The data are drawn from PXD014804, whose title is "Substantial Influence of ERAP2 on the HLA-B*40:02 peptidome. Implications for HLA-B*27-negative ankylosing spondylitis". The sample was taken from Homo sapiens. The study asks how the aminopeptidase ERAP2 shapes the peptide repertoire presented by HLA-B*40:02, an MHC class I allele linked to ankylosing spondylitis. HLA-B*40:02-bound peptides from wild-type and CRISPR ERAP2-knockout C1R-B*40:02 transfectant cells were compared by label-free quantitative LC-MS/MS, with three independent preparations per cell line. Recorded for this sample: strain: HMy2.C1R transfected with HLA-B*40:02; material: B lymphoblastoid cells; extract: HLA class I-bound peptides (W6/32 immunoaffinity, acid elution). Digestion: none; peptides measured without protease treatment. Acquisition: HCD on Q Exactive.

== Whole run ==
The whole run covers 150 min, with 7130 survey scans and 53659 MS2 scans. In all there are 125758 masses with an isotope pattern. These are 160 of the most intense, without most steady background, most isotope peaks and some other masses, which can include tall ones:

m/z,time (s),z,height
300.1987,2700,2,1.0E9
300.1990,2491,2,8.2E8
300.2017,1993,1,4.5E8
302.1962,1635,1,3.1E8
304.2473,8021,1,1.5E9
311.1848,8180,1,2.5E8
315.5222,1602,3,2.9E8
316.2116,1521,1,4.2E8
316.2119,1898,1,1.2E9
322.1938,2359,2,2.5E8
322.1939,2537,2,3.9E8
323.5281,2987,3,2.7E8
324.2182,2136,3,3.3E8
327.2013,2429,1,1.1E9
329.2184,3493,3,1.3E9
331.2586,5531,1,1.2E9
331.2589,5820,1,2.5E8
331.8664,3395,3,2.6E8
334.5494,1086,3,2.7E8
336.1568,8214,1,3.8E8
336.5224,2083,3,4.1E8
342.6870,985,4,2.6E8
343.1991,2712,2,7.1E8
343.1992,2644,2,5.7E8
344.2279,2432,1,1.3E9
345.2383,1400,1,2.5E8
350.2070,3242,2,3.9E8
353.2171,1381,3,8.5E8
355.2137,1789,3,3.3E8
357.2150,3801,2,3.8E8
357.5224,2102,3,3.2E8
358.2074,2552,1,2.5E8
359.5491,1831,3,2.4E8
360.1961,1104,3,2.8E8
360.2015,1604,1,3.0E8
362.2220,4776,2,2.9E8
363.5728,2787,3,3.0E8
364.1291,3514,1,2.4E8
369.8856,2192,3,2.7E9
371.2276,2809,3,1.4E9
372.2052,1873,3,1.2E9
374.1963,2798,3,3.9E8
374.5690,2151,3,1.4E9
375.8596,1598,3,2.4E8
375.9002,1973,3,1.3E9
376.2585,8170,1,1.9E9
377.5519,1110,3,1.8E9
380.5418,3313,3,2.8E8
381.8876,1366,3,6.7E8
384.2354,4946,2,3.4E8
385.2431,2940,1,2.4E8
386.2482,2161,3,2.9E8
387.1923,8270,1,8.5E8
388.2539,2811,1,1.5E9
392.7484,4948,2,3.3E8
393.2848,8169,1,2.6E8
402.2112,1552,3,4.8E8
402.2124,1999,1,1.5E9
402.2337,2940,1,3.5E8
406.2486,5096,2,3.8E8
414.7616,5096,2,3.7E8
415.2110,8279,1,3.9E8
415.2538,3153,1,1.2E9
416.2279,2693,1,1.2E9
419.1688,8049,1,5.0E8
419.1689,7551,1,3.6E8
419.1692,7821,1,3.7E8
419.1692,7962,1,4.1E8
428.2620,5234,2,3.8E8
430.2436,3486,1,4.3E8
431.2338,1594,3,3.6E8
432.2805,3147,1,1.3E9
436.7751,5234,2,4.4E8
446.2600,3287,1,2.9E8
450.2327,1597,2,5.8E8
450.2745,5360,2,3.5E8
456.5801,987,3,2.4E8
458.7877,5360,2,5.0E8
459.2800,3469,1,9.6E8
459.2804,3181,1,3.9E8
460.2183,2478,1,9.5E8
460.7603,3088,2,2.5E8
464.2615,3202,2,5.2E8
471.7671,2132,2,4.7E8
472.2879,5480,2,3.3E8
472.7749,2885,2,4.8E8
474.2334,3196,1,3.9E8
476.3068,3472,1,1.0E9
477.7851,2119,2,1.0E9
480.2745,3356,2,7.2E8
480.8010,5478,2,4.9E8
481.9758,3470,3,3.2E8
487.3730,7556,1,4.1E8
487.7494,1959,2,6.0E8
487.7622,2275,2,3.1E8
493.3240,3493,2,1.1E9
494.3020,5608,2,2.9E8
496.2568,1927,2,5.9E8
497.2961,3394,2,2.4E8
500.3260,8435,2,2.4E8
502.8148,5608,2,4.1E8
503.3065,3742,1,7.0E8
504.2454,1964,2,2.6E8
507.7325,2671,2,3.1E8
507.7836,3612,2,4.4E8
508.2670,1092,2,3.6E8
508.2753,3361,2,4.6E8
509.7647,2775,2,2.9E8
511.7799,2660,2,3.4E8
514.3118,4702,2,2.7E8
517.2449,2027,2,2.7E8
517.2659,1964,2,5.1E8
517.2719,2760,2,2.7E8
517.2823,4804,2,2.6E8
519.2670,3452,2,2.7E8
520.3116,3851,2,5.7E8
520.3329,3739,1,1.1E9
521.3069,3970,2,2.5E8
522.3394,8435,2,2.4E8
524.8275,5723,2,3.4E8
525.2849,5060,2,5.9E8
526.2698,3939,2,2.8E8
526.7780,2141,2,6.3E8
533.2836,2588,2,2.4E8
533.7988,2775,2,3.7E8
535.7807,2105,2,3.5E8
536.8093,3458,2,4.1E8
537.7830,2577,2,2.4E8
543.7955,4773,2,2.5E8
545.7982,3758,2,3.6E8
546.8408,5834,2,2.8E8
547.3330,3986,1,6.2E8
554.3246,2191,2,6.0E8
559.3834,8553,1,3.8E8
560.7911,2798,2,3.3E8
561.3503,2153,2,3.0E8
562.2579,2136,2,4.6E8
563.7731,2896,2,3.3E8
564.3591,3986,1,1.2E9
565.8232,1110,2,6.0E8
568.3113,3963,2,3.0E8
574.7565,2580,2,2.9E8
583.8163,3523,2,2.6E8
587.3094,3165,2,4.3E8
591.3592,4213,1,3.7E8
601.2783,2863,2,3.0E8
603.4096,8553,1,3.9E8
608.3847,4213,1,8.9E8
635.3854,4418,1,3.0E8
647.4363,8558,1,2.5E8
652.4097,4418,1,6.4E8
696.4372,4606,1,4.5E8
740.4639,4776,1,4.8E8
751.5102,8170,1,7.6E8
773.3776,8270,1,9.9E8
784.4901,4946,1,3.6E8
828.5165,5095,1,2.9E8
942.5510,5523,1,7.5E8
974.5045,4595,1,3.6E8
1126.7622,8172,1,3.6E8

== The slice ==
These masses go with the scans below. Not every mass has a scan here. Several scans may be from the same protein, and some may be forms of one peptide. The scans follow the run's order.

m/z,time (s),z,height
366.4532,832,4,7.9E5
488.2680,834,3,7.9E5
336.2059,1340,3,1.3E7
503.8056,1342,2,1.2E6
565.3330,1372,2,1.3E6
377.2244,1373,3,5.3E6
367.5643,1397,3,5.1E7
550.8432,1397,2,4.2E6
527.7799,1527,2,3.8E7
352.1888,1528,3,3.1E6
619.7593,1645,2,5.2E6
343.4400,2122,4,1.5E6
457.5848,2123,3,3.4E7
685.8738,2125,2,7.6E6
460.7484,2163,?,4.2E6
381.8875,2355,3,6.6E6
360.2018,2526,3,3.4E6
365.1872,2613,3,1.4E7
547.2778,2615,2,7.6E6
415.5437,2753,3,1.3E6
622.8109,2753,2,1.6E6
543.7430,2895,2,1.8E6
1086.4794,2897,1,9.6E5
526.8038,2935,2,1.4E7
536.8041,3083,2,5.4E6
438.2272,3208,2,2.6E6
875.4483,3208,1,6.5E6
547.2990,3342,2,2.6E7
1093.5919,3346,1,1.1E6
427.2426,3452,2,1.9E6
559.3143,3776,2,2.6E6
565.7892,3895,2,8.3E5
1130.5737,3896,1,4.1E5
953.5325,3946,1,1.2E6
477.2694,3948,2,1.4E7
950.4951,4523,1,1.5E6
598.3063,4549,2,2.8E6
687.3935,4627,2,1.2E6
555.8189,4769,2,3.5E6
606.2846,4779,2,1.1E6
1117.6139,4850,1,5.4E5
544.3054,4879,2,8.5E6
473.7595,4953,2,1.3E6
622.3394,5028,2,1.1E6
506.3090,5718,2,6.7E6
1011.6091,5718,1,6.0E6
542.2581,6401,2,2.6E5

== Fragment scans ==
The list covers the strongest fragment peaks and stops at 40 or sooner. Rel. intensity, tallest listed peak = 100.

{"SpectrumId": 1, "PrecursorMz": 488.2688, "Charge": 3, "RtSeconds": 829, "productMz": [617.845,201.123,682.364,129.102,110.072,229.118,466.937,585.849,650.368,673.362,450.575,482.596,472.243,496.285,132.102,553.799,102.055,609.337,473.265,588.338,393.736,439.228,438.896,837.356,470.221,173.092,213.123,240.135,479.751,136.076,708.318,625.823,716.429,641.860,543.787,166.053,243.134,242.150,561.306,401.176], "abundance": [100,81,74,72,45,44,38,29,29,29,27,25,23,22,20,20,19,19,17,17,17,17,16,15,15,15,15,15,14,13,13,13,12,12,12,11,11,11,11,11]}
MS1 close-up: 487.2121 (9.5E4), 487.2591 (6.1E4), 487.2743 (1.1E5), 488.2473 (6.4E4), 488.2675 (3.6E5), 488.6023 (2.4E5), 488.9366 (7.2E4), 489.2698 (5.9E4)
Assignments:
617.845  y10++
201.123  a2+
682.364  y11++
229.118  b2+
466.937  precursor-CH4SO+++
585.849  y10-CH4SO++
650.368  y11-CH4SO++
673.362  y11-H2O++
482.596  precursor-NH3+++
472.243  b4+
496.285  y8++
132.102  y1+
553.799  y9++
102.055  immonium E
609.337  y10-NH3++
588.338  y5+
716.429  y6+
243.134  y2-NH3+
242.150  y2-H2O+
Top candidate: VEKDM(ox)KKAKEQL, 0.99

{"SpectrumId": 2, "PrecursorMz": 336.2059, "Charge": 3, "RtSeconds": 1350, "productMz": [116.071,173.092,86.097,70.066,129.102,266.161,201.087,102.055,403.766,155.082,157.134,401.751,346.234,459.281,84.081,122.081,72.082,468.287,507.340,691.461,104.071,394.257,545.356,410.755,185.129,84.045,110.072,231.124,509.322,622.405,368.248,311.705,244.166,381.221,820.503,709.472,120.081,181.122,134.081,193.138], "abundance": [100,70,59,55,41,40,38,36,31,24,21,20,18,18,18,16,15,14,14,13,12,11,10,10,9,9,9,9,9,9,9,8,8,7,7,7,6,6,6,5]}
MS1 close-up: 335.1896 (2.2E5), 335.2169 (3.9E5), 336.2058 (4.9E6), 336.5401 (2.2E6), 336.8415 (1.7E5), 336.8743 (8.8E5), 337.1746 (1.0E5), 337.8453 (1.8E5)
Assignments:
116.071  y1+
173.092  a2+
86.097  immonium L/I
70.066  immonium P
266.161  int KH
201.087  b2+
102.055  immonium E
403.766  y7++
157.134  int AL-CO
459.281  y8-H2O++
84.081  immonium K-NH3
468.287  y8++
507.340  int IKHK
394.257  int KHK
185.129  int AL
84.045  immonium E-H2O
110.072  immonium H
509.322  y4+
622.405  y5+
368.248  y6++
311.705  y5++
244.166  y2+
381.221  y3+
Top candidate: AEALIKHKP, 0.99

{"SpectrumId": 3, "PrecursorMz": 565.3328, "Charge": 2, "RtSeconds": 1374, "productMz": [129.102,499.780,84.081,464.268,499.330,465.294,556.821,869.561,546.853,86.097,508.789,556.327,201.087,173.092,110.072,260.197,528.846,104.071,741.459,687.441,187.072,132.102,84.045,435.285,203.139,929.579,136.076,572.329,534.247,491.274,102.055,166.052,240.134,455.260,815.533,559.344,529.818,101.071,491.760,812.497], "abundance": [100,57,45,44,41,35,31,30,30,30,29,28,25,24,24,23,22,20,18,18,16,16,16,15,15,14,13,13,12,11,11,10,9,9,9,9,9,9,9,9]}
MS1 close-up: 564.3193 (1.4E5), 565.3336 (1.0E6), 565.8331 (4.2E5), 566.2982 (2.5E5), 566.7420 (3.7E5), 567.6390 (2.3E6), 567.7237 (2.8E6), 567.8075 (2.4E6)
Assignments:
499.780  b9++
84.081  immonium K-NH3
464.268  b8++
465.294  y8++
556.821  precursor-NH3++
86.097  immonium L/I
556.327  precursor-H2O++
201.087  b2+
173.092  a2+
687.441  y6+
187.072  int DA
132.102  y1+
84.045  immonium E-H2O
203.139  y2+
929.579  y8+
491.274  b9-NH3++
102.055  immonium E
455.260  b8-H2O++
815.533  y7+
559.344  y5+
529.818  y9++
812.497  b7+
Top candidate: AENKKKIDAL, 0.99

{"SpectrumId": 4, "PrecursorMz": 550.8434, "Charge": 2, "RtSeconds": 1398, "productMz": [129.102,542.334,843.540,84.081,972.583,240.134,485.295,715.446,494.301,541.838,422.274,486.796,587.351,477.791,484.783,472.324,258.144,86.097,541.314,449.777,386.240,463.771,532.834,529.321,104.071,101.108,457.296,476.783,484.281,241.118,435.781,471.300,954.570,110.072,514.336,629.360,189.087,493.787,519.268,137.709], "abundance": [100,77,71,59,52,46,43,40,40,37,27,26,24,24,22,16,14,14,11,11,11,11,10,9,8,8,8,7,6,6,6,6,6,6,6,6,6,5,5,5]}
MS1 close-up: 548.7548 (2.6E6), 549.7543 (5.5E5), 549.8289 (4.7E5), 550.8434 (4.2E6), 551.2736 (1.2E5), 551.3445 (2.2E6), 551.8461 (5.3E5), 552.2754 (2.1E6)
Assignments:
542.334  precursor-NH3++
843.540  y7+
84.081  immonium K-NH3
972.583  y8+
240.134  b2-H2O+
485.295  b8++
715.446  y6+
541.838  precursor-H2O++
422.274  y7++
486.796  y8++
587.351  y5+
477.791  y8-H2O++
472.324  y4+
258.144  b2+
86.097  immonium L/I
449.777  b7++
386.240  b3+
101.108  a1+
476.783  b8-NH3++
241.118  b2-NH3+
954.570  y8-H2O+
514.336  b4+
629.360  b5+
Top candidate: KEKKDRLAL, 0.99

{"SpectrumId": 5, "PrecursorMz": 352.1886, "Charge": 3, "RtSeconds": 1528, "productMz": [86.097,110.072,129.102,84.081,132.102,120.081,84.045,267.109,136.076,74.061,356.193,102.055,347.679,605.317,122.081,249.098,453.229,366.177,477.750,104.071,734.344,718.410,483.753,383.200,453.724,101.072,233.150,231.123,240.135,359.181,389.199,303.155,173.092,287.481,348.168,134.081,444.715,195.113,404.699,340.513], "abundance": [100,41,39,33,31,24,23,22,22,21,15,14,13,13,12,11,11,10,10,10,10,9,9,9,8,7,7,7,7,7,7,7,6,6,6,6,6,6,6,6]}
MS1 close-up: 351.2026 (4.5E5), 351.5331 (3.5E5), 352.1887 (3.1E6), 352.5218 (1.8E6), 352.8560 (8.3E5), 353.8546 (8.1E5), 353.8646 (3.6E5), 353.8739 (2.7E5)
Assignments:
86.097  immonium L/I
110.072  immonium H
84.081  immonium K-NH3
132.102  y1+
84.045  immonium E-H2O
267.109  b2+
74.061  immonium T
102.055  immonium E
347.679  b6++
249.098  b2-H2O+
453.229  b8-H2O++
366.177  b3+
453.724  b8-NH3++
101.072  immonium Q
233.150  y2+
303.155  b5-H2O++
348.168  b3-H2O+
Top candidate: HEVKEAQTL, 0.99

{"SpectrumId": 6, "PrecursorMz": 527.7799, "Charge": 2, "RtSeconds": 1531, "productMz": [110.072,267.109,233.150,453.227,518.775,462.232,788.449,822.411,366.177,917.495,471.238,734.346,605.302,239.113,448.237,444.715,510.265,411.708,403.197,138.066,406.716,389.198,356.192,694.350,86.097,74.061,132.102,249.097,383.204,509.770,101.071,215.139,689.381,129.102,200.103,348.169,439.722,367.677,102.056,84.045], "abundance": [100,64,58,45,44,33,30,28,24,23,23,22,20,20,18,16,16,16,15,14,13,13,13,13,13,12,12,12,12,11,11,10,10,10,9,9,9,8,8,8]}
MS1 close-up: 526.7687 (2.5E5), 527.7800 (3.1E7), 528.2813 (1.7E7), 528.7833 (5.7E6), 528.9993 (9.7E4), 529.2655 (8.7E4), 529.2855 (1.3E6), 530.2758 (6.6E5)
Same neutral mass as scan 5, in a different charge state and at about the same time. The peaks in common include scan 5's b2+, b3+, y1+ and y2+.
Assignments:
110.072  immonium H
267.109  b2+
233.150  y2+
453.227  b8-H2O++
518.775  precursor-H2O++
462.232  b8++
788.449  y7+
822.411  b7+
366.177  b3+
917.495  y8+
605.302  b5-H2O+
239.113  a2+
411.708  b7++
403.197  b7-NH3++
694.350  b6+
86.097  immonium L/I
74.061  immonium T
132.102  y1+
249.097  b2-H2O+
101.071  immonium Q
215.139  y2-H2O+
689.381  y6+
200.103  int AQ
348.169  b3-H2O+
102.056  immonium E
84.045  immonium E-H2O
Top candidate: HEVKEAQTL, 0.99

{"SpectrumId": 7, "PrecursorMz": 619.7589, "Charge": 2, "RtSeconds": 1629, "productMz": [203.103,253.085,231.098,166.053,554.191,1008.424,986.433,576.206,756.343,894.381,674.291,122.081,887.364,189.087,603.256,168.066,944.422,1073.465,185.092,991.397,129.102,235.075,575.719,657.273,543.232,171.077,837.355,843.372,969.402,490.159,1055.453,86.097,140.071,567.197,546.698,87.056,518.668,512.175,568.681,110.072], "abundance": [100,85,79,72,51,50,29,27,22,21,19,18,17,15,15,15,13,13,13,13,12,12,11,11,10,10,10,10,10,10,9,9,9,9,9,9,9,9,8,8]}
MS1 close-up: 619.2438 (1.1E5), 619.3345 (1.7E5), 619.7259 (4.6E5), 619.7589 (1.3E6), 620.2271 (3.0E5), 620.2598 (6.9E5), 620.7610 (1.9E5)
Assignments:
203.103  a2+
253.085  y2+
231.098  b2+
166.053  y1+
1008.424  y9+
986.433  b9+
894.381  y8+
674.291  y6+
887.364  b8+
189.087  y2-CH4SO+
603.256  y5+
944.422  y9-CH4SO+
1073.465  b10+
991.397  y9-NH3+
235.075  y2-H2O+
837.355  y7+
969.402  b9-NH3+
1055.453  b10-H2O+
87.056  immonium N
110.072  immonium H
Top candidate: TENGYAHNVSM(ox), 0.99

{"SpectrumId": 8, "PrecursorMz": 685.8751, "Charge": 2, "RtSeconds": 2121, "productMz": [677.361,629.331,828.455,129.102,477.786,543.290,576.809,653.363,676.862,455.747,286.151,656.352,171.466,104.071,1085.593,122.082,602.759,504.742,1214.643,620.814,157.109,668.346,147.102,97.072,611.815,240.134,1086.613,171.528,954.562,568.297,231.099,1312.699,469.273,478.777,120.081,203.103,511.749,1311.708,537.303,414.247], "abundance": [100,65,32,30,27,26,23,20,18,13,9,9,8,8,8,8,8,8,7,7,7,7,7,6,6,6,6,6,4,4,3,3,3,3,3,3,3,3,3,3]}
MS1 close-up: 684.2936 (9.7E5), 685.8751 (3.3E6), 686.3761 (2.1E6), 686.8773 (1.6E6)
Assignments:
677.361  precursor-NH3++
828.455  y7+
543.290  b4+
576.809  b9++
676.862  precursor-H2O++
455.747  b7++
286.151  b2+
1085.593  y9+
1214.643  y10+
611.815  b10-NH3++
568.297  b9-NH3++
414.247  b3+
Top candidate: REKEPNRLESL, 0.99

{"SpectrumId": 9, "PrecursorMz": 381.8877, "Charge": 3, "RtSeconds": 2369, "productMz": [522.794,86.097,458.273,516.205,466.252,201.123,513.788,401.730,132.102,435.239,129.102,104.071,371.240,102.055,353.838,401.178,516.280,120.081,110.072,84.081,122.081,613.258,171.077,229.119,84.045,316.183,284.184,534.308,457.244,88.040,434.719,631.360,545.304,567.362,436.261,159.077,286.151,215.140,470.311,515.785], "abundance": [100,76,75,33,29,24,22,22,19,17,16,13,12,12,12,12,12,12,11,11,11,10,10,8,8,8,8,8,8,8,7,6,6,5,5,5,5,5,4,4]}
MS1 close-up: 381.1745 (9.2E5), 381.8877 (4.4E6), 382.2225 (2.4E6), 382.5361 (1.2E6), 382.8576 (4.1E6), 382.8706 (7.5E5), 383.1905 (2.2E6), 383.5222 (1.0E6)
Assignments: -
Top candidate: no peptide assigned
Part of the spectrum fits: REDDPVRM(ox)L, 3+, precursor 382.86. Ions: y1+ 132.102, b2+ 286.151, b3+ 401.178, y3+ 435.239, b4+ 516.205, y4+ 534.308, b5+ 613.258, y5+ 631.360

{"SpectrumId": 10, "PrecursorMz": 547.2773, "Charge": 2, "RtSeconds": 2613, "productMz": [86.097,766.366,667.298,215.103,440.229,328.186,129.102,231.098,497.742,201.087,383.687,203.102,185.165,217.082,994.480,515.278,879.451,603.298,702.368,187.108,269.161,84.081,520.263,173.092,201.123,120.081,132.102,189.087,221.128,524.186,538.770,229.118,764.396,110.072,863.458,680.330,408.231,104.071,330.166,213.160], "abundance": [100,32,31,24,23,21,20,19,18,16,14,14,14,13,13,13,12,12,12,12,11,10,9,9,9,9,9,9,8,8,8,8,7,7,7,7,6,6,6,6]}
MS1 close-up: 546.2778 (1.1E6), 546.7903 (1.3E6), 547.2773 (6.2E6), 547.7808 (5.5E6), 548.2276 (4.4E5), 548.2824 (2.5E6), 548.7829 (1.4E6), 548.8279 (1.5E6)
Assignments:
86.097  immonium L/I
766.366  y6+
667.298  y5+
215.103  b2+
440.229  y7++
328.186  b3+
497.742  y8++
383.687  y6++
185.165  int IV-CO
994.480  y8+
515.278  precursor-CH4SO++
879.451  y7+
603.298  y5-CH4SO+
702.368  y6-CH4SO+
187.108  a2+
269.161  y2+
520.263  y4+
201.123  int DI-CO
132.102  y1+
229.118  int DI
110.072  immonium H
408.231  y7-CH4SO++
213.160  int IV
Top candidate: VDIVM(ox)NHHL, 0.99

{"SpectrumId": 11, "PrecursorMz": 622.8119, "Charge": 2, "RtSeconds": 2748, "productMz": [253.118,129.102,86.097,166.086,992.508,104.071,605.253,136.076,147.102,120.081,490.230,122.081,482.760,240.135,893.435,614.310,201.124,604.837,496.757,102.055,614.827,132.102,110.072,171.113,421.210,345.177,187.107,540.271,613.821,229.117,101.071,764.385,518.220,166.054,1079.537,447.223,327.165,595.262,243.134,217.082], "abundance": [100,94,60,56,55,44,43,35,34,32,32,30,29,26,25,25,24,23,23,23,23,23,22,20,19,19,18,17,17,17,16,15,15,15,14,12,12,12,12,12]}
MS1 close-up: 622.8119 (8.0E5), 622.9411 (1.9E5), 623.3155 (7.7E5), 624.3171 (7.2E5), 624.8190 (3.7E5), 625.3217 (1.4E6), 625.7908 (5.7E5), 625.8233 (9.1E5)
Assignments:
253.118  y2+
166.086  y1+
992.508  b8+
136.076  immonium Y
120.081  immonium F
240.135  b2-H2O+
893.435  b7+
496.757  b8++
102.055  immonium E
345.177  int EKS
540.271  b9++
101.071  immonium Q
1079.537  b9+
447.223  b7++
327.165  int EKS-H2O
Top candidate: KEKSYQEVSF, 0.90

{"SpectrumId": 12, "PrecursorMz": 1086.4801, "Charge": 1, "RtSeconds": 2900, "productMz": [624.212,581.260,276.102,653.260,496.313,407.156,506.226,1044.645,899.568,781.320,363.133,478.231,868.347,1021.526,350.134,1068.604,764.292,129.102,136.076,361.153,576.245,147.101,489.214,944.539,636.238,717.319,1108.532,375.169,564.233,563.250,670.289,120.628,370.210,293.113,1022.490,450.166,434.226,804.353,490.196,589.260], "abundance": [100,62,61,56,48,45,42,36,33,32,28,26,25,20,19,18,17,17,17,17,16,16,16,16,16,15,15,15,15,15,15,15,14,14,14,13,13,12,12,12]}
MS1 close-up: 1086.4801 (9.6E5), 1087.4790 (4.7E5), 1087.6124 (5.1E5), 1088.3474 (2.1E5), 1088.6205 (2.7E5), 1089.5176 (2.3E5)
Assignments:
581.260  y5+
653.260  b5+
407.156  b3+
506.226  b4+
781.320  b6+
363.133  int M(ox)QS
478.231  a4+
868.347  b7+
764.292  b6-NH3+
136.076  immonium Y
361.153  int NVM(ox)
489.214  int NVM(ox)Q
636.238  b5-NH3+
717.319  b6-CH4SO+
375.169  int VM(ox)Q
564.233  y5-NH3+
563.250  y5-H2O+
293.113  b2+
450.166  int M(ox)QSS
434.226  y4+
804.353  b7-CH4SO+
490.196  int ENVM(ox)
589.260  b5-CH4SO+
Top candidate: YENVM(ox)QSSL, 0.99

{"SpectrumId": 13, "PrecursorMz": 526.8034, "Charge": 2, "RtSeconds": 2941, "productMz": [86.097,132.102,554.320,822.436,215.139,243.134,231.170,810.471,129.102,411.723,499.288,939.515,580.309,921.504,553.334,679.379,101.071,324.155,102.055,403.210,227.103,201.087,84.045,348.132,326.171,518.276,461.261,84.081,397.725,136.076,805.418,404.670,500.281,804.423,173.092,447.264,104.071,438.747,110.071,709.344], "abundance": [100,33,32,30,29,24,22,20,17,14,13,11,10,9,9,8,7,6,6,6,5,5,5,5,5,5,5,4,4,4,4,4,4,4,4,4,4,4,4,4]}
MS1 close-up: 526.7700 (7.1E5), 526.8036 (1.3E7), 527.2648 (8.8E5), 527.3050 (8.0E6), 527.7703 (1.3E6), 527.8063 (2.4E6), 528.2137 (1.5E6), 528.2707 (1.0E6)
Assignments:
86.097  immonium L/I
132.102  y1+
580.309  b5-NH3+
921.504  b8+
324.155  int PEP
102.055  immonium E
84.045  immonium E-H2O
461.261  b8++
84.081  immonium K-NH3
Top candidate: KELPEPNLL, 0.40 / LETHDIIVI, 0.15
Different peptides fit this precursor.

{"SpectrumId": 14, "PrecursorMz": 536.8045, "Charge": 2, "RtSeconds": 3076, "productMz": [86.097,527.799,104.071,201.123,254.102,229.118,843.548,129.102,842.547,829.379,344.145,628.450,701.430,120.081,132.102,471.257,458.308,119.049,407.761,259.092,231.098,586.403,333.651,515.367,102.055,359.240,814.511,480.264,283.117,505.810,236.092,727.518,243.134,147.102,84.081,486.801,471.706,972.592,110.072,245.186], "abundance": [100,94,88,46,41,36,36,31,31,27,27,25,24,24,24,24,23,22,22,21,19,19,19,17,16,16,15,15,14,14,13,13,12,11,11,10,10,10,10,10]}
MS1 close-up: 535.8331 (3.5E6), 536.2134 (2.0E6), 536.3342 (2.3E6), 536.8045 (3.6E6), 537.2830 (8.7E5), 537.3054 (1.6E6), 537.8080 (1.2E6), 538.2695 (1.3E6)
Assignments:
86.097  immonium L/I
527.799  precursor-H2O++
701.430  y6+
132.102  y1+
471.257  b8++
458.308  y4+
407.761  y7++
259.092  b2+
231.098  a2+
586.403  y5+
102.055  a1+
359.240  y3+
814.511  y7+
243.134  int EL
84.081  immonium K-NH3
Top candidate: EELDKVARL, 0.99
Further peaks fit a co-eluting peptide: VEDVIVRKL, 2+, precursor 535.83. Ions: b2+ 229.118, b3+ 344.145, y4+ 515.367, y5+ 628.450, y6+ 727.518, y7+ 842.547

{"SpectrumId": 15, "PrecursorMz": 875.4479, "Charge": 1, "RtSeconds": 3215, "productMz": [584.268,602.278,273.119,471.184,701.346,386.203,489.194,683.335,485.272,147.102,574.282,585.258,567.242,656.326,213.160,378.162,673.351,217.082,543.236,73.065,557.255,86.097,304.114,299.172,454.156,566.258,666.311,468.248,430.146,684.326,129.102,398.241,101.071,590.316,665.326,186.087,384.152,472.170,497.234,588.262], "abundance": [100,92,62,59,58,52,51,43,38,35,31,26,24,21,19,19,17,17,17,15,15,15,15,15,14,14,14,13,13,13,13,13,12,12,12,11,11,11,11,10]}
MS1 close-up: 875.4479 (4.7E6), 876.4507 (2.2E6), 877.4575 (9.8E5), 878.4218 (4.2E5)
Assignments:
584.268  b6-H2O+
602.278  b6+
273.119  int SGQ
471.184  b5-H2O+
701.346  b7+
386.203  int SGQL
489.194  b5+
683.335  b7-H2O+
574.282  a6+
213.160  int LV
673.351  a7+
217.082  b2+
86.097  immonium L/I
304.114  b3+
299.172  int GQL
684.326  b7-NH3+
398.241  int GQLV
101.071  immonium Q
186.087  int GQ
472.170  b5-NH3+
Top candidate: SESGQLVGV, 0.99

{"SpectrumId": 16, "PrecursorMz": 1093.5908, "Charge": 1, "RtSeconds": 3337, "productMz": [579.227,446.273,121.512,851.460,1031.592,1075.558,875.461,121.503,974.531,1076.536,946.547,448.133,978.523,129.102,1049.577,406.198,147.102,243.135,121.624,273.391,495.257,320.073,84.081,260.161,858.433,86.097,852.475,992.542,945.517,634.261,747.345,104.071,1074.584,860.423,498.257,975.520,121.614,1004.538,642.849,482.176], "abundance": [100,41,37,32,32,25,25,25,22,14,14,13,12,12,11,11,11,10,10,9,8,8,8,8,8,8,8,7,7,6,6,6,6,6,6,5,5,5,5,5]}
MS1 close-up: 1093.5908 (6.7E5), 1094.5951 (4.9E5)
Assignments:
446.273  y4+
851.460  y7+
875.461  b7+
974.531  b8+
406.198  b3+
243.135  b2+
858.433  b7-NH3+
86.097  immonium L/I
Top candidate: IEYIEARVT, 0.99

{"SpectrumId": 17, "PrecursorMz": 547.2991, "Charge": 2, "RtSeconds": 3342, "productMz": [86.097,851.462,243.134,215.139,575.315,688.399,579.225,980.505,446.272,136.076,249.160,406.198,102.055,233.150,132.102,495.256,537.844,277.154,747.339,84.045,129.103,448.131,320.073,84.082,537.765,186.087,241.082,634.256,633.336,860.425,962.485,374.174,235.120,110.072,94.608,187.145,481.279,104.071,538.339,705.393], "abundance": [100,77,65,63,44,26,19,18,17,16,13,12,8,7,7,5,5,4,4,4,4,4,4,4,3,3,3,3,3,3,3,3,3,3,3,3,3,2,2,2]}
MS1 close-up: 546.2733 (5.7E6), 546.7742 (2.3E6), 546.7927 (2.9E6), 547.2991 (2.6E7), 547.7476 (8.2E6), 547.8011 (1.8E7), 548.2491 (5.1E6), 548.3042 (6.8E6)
The same neutral mass as scan 16, at another charge and at about the same time. Recurring here: scan 16's b2+, b3+, y4+ and y7+.
Assignments:
86.097  immonium L/I
851.462  y7+
243.134  b2+
215.139  a2+
575.315  y5+
688.399  y6+
980.505  y8+
446.272  y4+
136.076  immonium Y
249.160  int YI-CO
406.198  b3+
102.055  y1-H2O+
277.154  int YI
84.045  immonium E-H2O
Top candidate: IEYIEARVT, 0.98

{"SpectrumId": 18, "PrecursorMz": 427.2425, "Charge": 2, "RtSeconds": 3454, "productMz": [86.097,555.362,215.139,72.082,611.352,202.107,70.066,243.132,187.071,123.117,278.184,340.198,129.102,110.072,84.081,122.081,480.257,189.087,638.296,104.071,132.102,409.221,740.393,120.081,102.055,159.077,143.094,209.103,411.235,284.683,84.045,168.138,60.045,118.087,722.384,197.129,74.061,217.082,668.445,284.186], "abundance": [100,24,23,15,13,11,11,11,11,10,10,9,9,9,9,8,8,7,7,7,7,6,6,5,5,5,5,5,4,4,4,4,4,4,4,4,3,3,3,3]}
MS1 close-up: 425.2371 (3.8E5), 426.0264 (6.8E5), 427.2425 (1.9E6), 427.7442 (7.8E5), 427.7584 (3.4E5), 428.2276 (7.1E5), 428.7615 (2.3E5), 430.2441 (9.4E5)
Assignments:
86.097  immonium L/I
215.139  a2+
611.352  y6+
243.132  b2+
340.198  y3+
110.072  immonium H
189.087  int ES-CO
132.102  y1+
409.221  int SLAH
740.393  y7+
102.055  immonium E
209.103  int AH
411.235  y4+
84.045  immonium E-H2O
60.045  immonium S
722.384  b7+
217.082  int ES
Top candidate: IESLAHAL, 0.99

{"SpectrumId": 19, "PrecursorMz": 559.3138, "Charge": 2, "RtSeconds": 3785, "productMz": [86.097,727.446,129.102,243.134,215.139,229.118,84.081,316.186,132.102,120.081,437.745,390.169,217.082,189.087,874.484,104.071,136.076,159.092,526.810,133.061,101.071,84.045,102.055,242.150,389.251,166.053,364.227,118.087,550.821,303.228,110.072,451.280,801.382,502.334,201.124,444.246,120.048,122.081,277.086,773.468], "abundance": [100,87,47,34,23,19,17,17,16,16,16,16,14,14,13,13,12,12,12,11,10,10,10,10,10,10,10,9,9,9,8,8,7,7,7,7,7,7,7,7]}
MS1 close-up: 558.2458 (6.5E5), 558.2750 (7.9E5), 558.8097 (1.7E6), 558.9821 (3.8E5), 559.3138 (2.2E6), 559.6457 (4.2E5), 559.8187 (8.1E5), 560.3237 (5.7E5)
Assignments:
86.097  immonium L/I
229.118  y2-H2O+
84.081  immonium K-NH3
217.082  b2+
189.087  a2+
159.092  immonium W
84.045  immonium E-H2O
102.055  immonium E
118.087  y1+
451.280  y7++
444.246  b4+
Top candidate: SEKVKLWEV, 0.90

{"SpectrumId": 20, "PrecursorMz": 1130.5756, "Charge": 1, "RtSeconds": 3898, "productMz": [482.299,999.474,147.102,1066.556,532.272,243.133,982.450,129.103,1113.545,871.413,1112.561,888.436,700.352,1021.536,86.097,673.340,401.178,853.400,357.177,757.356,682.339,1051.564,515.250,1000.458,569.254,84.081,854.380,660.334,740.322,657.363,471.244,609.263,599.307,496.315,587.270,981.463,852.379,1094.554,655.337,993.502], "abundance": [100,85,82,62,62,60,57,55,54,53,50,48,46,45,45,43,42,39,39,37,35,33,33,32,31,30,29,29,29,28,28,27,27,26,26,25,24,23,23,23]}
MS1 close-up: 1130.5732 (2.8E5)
Assignments:
999.474  b9+
532.272  y5+
243.133  b2+
982.450  b9-NH3+
1113.545  precursor-NH3+
871.413  b8+
1112.561  precursor-H2O+
888.436  y8+
700.352  b6+
86.097  immonium L/I
401.178  int QTGN
853.400  b8-H2O+
357.177  int LDQ
757.356  y7-H2O+
682.339  b6-H2O+
515.250  y5-NH3+
1000.458  y9-NH3+
854.380  b8-NH3+
660.334  y6+
471.244  b4+
599.307  b5+
981.463  b9-H2O+
Top candidate: IELDQTGNQL, 0.90

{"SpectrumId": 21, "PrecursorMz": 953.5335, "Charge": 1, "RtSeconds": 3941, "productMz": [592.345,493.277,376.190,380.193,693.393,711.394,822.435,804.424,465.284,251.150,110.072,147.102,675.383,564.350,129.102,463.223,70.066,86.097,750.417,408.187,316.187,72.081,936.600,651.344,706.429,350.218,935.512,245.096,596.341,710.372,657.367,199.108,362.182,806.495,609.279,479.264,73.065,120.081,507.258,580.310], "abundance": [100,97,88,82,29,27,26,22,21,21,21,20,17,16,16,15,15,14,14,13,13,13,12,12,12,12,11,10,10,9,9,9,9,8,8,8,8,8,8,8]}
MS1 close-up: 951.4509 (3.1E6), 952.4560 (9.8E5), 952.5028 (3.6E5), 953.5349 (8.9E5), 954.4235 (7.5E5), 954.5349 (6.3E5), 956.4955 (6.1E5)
Assignments:
592.345  b5+
493.277  b4+
380.193  b3+
693.393  b6+
822.435  b7+
804.424  b7-H2O+
465.284  a4+
251.150  int HL
110.072  immonium H
675.383  b6-H2O+
564.350  a5+
86.097  immonium L/I
72.081  immonium V
350.218  int HLV
935.512  precursor-H2O+
479.264  int EHLV
Top candidate: LEHLVTEL, 0.99

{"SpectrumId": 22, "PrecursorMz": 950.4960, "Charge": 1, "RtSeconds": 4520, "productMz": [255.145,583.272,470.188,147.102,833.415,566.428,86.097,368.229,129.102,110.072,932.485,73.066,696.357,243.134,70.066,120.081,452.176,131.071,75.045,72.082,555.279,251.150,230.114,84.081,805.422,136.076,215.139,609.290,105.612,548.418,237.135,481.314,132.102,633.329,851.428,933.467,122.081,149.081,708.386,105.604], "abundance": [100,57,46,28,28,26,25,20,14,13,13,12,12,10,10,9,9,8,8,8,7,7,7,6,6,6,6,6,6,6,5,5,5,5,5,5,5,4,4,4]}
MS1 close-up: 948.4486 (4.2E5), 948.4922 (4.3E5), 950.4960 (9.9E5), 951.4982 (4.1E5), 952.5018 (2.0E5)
Assignments:
255.145  y2+
583.272  b5+
470.188  b4+
833.415  b7+
86.097  immonium L/I
368.229  y3+
110.072  immonium H
932.485  precursor-H2O+
696.357  b6+
452.176  b4-H2O+
72.082  immonium V
555.279  a5+
251.150  int IH
230.114  int TQ
805.422  a7+
237.135  y2-H2O+
481.314  y4+
933.467  precursor-NH3+
Top candidate: (pyro)-QETQLIHV, 0.98

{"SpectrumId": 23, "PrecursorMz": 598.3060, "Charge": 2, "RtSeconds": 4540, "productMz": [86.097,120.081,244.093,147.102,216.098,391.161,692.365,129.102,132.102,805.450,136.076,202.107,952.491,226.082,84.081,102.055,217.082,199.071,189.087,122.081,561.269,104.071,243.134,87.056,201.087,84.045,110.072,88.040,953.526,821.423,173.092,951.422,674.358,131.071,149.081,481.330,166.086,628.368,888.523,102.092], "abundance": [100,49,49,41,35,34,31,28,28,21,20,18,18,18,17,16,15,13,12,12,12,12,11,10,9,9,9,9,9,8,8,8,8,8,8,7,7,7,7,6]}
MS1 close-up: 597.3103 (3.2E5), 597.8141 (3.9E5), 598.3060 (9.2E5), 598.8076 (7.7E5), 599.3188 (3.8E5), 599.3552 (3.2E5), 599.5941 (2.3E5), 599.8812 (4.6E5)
Assignments:
86.097  immonium L/I
120.081  immonium F
244.093  b2+
216.098  a2+
391.161  b3+
692.365  y6+
132.102  y1+
805.450  y7+
226.082  b2-H2O+
84.081  immonium K-NH3
102.055  immonium E
561.269  b5+
87.056  a1+
84.045  immonium E-H2O
88.040  immonium D
951.422  b8+
674.358  y6-H2O+
628.368  y6-CH4SO+
888.523  y8-CH4SO+
Top candidate: NEFLGKDM(ox)LI, 0.99

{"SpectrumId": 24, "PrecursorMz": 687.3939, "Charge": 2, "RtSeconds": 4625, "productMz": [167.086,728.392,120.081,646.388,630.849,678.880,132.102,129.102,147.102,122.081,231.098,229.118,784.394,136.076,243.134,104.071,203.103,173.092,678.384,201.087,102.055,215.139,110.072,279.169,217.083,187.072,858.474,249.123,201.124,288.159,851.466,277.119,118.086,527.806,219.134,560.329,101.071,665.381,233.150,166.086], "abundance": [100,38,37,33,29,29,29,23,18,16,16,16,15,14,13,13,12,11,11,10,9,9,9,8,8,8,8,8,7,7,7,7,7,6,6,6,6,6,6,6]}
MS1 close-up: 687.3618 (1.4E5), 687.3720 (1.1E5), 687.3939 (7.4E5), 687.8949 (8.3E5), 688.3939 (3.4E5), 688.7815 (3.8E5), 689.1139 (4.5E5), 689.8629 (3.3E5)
Assignments:
728.392  b6+
646.388  y6+
678.880  precursor-NH3++
132.102  y1+
678.384  precursor-H2O++
102.055  immonium E
201.124  y2-H2O+
527.806  b9++
219.134  y2+
Top candidate: RETLIDVARTSL, 0.90

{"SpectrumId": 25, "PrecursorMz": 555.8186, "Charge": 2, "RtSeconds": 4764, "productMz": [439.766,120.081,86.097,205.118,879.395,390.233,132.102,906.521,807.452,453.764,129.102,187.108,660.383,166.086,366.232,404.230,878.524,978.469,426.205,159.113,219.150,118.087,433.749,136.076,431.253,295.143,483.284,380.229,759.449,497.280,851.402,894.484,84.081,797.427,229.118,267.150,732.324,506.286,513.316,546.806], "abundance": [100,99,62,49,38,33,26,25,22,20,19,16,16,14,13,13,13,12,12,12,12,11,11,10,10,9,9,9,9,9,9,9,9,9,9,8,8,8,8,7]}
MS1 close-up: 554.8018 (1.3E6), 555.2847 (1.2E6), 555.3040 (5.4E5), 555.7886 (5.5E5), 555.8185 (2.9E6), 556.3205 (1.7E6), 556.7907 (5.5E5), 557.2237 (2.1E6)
Assignments:
120.081  immonium F
86.097  immonium L/I
205.118  y2+
906.521  b7+
807.452  b6+
453.764  b7++
187.108  y2-H2O+
660.383  b5+
404.230  b6++
878.524  a7+
118.087  y1+
295.143  int FF
497.280  b8++
84.081  immonium K-NH3
267.150  int FF-CO
513.316  b4+
Top candidate: RDKLFFVSV, 0.90

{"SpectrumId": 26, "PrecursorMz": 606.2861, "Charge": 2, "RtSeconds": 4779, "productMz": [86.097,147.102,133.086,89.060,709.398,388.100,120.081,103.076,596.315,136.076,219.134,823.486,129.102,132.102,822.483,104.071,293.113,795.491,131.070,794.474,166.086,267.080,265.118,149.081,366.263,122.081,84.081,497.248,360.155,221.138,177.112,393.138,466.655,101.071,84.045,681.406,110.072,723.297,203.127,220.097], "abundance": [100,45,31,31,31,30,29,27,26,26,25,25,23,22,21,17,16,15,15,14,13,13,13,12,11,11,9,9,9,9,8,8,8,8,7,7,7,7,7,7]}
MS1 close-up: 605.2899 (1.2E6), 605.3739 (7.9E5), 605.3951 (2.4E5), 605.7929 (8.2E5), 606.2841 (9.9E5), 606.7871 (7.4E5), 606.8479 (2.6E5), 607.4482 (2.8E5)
Assignments:
86.097  immonium L/I
120.081  immonium F
136.076  immonium Y
219.134  y2+
132.102  y1+
293.113  b2+
265.118  a2+
360.155  int PFD
101.071  immonium Q
84.045  immonium E-H2O
723.297  b6+
Top candidate: YEAPFDAQASL, 0.90

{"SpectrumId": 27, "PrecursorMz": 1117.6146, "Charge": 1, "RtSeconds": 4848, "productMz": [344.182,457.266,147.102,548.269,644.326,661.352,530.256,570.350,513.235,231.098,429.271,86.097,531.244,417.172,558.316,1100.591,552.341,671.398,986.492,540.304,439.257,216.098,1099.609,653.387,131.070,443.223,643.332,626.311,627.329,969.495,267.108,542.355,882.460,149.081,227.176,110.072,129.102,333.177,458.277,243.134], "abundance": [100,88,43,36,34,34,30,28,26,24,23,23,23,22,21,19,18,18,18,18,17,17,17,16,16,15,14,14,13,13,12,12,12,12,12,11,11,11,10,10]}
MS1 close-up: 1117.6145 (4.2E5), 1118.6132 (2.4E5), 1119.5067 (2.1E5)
Assignments:
344.182  b3+
457.266  b4+
548.269  y5+
644.326  y6-NH3+
661.352  y6+
530.256  y5-H2O+
570.350  b5+
231.098  b2+
429.271  a4+
86.097  immonium L/I
531.244  y5-NH3+
417.172  int TNNS
1100.591  precursor-NH3+
552.341  b5-H2O+
671.398  b6+
216.098  int TN
1099.609  precursor-H2O+
653.387  b6-H2O+
443.223  int LTNN
969.495  b9-NH3+
542.355  a5+
882.460  b8-NH3+
227.176  int LI
333.177  y3+
243.134  int EL
Top candidate: TELILTNNSL, 0.99

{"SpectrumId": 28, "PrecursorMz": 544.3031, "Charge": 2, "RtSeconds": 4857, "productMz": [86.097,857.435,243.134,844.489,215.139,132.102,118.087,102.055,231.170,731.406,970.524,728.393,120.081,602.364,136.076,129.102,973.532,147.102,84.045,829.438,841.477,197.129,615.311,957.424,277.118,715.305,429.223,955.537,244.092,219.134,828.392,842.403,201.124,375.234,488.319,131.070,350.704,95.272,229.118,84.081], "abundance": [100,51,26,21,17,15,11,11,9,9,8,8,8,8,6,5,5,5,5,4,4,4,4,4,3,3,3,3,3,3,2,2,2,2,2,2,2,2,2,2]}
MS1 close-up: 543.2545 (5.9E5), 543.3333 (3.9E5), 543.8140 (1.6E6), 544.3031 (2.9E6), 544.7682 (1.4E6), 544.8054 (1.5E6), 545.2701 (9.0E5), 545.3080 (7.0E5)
Assignments:
86.097  immonium L/I
857.435  b7+
118.087  y1+
102.055  immonium E
231.170  y2+
970.524  b8+
728.393  b6+
84.045  immonium E-H2O
829.438  a7+
615.311  b5+
429.223  b7++
Top candidate: SERELLEIV, 0.99
Further peaks fit a co-eluting peptide: LELENLRSL, 2+, precursor 543.81. Ions: y1+ 132.102, y2+ 219.134, b2+ 243.134, y3+ 375.234, y4+ 488.319, y5+ 602.364, y6+ 731.406, y7+ 844.489, y8+ 973.532

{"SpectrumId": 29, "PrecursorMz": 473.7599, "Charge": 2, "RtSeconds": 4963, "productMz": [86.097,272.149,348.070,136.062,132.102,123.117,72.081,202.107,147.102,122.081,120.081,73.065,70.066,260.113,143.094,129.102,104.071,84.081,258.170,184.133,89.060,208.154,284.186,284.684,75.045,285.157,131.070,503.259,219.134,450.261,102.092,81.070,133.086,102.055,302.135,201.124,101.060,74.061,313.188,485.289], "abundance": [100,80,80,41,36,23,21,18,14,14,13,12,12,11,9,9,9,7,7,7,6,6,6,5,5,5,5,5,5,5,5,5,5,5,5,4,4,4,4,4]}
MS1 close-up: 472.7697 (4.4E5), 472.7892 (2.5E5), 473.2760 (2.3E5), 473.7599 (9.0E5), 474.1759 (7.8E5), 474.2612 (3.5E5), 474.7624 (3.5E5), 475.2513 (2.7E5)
Assignments:
86.097  immonium L/I
132.102  y1+
72.081  immonium V
102.055  immonium E
302.135  b3+
74.061  a1+
Top candidate: TEAVVDSIL, 0.85

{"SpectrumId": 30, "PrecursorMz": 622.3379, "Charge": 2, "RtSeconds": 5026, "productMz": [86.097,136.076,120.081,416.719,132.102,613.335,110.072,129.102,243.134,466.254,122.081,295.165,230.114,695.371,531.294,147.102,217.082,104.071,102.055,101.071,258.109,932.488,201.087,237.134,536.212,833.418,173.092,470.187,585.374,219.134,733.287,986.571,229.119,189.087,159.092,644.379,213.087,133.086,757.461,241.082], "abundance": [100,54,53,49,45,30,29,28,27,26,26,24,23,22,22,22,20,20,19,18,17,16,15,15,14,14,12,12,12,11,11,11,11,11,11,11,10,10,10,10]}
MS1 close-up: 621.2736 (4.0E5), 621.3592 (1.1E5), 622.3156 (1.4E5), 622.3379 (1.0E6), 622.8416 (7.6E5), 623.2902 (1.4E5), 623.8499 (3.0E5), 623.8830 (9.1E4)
Assignments:
86.097  immonium L/I
136.076  immonium Y
416.719  b7-H2O++
132.102  y1+
613.335  precursor-H2O++
110.072  immonium H
466.254  b8-H2O++
295.165  y2+
230.114  a2+
695.371  b6-H2O+
531.294  y4+
102.055  immonium E
101.071  a1+
258.109  b2+
932.488  b8-NH3+
237.134  int HV
833.418  b7-NH3+
470.187  b4-NH3+
986.571  y8+
644.379  y5+
757.461  y6+
241.082  b2-NH3+
Top candidate: QETQLIHVYL, 0.99

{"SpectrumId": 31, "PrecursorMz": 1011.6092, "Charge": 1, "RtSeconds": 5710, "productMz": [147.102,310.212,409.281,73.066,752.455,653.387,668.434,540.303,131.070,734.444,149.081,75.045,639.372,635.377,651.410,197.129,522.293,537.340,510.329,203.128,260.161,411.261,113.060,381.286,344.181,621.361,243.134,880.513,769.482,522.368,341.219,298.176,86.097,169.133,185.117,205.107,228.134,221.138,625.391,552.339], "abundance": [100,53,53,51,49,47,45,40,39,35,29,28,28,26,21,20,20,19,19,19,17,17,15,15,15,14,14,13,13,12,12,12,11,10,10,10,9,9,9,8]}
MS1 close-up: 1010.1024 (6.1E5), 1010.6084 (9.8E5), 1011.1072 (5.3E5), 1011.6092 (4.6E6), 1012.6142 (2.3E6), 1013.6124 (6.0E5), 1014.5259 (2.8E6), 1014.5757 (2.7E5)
Assignments:
310.212  int PVL
409.281  int PVLV
752.455  b7+
653.387  b6+
668.434  y6+
540.303  b5+
734.444  b7-H2O+
635.377  b6-H2O+
651.410  y6-NH3+
522.293  b5-H2O+
537.340  int PVLVQ
260.161  y2+
411.261  int TPVL
344.181  b3+
243.134  b2+
880.513  b8+
769.482  y7+
341.219  y3-H2O+
298.176  int TPV
86.097  immonium L/I
625.391  a6+
Top candidate: IETPVLVQL, 0.99

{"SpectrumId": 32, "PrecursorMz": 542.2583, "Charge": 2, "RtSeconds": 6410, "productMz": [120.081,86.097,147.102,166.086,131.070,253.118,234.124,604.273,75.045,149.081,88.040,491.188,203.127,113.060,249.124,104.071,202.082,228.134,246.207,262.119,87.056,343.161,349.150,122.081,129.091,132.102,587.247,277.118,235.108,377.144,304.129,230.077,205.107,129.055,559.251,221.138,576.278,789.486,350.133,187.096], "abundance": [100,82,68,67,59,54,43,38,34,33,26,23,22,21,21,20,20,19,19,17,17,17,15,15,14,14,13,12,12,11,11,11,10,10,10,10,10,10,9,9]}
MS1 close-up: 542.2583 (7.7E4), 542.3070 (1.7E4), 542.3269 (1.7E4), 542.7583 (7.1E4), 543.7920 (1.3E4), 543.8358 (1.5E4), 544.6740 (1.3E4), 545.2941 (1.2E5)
Assignments:
120.081  immonium F
86.097  immonium L/I
166.086  y1+
253.118  y2+
234.124  a2+
604.273  b5+
88.040  immonium D
491.188  b4+
202.082  int NS
228.134  int NI
262.119  b2+
87.056  a1+
343.161  int DNI
349.150  a3+
587.247  b5-NH3+
235.108  y2-H2O+
377.144  b3+
230.077  int DN
576.278  a5+
350.133  y3-NH3+
Top candidate: NFDNILNSF, 0.98

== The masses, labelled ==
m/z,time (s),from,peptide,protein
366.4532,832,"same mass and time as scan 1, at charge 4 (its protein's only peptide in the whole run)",VEKDM(ox)KKAKEQL,FUNDC2 (rests on one peptide)
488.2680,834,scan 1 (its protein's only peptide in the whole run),VEKDM(ox)KKAKEQL,FUNDC2 (rests on one peptide)
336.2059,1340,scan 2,AEALIKHKP,CCT6A
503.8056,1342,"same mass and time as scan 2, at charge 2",AEALIKHKP,CCT6A
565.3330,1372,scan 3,AENKKKIDAL,MACF1
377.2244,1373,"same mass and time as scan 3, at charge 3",AENKKKIDAL,MACF1
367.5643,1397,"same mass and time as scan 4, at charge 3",KEKKDRLAL,TIMM29
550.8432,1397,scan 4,KEKKDRLAL,TIMM29
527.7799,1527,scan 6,HEVKEAQTL,MACF1
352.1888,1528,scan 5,HEVKEAQTL,MACF1
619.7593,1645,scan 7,TENGYAHNVSM(ox),NDC80
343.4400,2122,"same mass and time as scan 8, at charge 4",REKEPNRLESL,NDC80
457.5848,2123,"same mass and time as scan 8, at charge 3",REKEPNRLESL,NDC80
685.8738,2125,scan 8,REKEPNRLESL,NDC80
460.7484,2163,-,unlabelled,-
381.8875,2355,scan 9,unlabelled,-
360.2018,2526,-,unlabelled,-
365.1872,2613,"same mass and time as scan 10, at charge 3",VDIVM(ox)NHHL,TPT1
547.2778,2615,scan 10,VDIVM(ox)NHHL,TPT1
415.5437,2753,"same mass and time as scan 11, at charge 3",KEKSYQEVSF,MACF1
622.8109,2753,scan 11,KEKSYQEVSF,MACF1
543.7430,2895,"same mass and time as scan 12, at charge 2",YENVM(ox)QSSL,TTC14
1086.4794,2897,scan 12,YENVM(ox)QSSL,TTC14
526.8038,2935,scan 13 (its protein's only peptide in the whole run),KELPEPNLL (only a guess),"DISP3, if the peptide is right (rests on one peptide)"
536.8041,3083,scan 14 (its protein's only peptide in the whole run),EELDKVARL,CPA4 (rests on one peptide)
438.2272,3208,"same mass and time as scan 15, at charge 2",SESGQLVGV,CCT6A
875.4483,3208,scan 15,SESGQLVGV,CCT6A
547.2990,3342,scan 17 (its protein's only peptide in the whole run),IEYIEARVT,BRK1 (rests on one peptide)
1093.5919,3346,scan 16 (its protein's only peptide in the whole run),IEYIEARVT,BRK1 (rests on one peptide)
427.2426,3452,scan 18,IESLAHAL,RAD50
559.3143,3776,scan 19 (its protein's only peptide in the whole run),SEKVKLWEV,NKIRAS2 (rests on one peptide)
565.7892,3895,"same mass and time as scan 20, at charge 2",IELDQTGNQL,MACF1
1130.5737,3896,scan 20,IELDQTGNQL,MACF1
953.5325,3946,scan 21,LEHLVTEL,MACF1
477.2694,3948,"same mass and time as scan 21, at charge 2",LEHLVTEL,MACF1
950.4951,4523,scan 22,(pyro)-QETQLIHV,SNX8
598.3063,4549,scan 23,NEFLGKDM(ox)LI,MACF1
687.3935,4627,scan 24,RETLIDVARTSL,CCT6A
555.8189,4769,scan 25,RDKLFFVSV,AP3M1
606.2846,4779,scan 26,YEAPFDAQASL,TIMM29
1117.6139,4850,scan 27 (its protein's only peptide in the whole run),TELILTNNSL,SNRPA1 (rests on one peptide)
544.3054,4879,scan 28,SERELLEIV,MAT2A
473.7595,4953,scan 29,TEAVVDSIL,CCT6A
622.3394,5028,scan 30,QETQLIHVYL,SNX8
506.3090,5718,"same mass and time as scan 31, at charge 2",IETPVLVQL,PER2
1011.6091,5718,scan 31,IETPVLVQL,PER2
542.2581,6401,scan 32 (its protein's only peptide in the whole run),NFDNILNSF,TPCN1 (rests on one peptide)

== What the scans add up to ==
- Scans 2, 15, 24 and 29: 4 peptides of T-complex protein 1 subunit zeta (CCT6A, P40227). These scans cover residues 145-156, 169-177, 419-427 and 471-479 of its 531 residues.
- Scans 3, 5, 6, 11, 20, 21 and 23: 6 peptides of Microtubule-actin cross-linking factor 1, isoforms 1/2/3/4/5 (MACF1, Q9UPN3). These scans cover residues 2791-2800, 3174-3183, 3746-3755, 4278-4285, 4743-4751 and 6500-6509 of its 7388 residues.
- Scans 4 and 26: 2 peptides of Mitochondrial import inner membrane translocase subunit Tim29 (TIMM29, Q9BSF4). These scans cover residues 134-144 and 239-247 of its 260 residues.
- Scans 7 and 8: 2 peptides of Kinetochore protein NDC80 homolog (NDC80, O14777). These scans cover residues 104-114 and 286-296 of its 642 residues.
- Scans 22 and 30: 2 peptides of Sorting nexin-8 (SNX8, Q9Y5X2). These scans cover residues 399-408 of its 465 residues.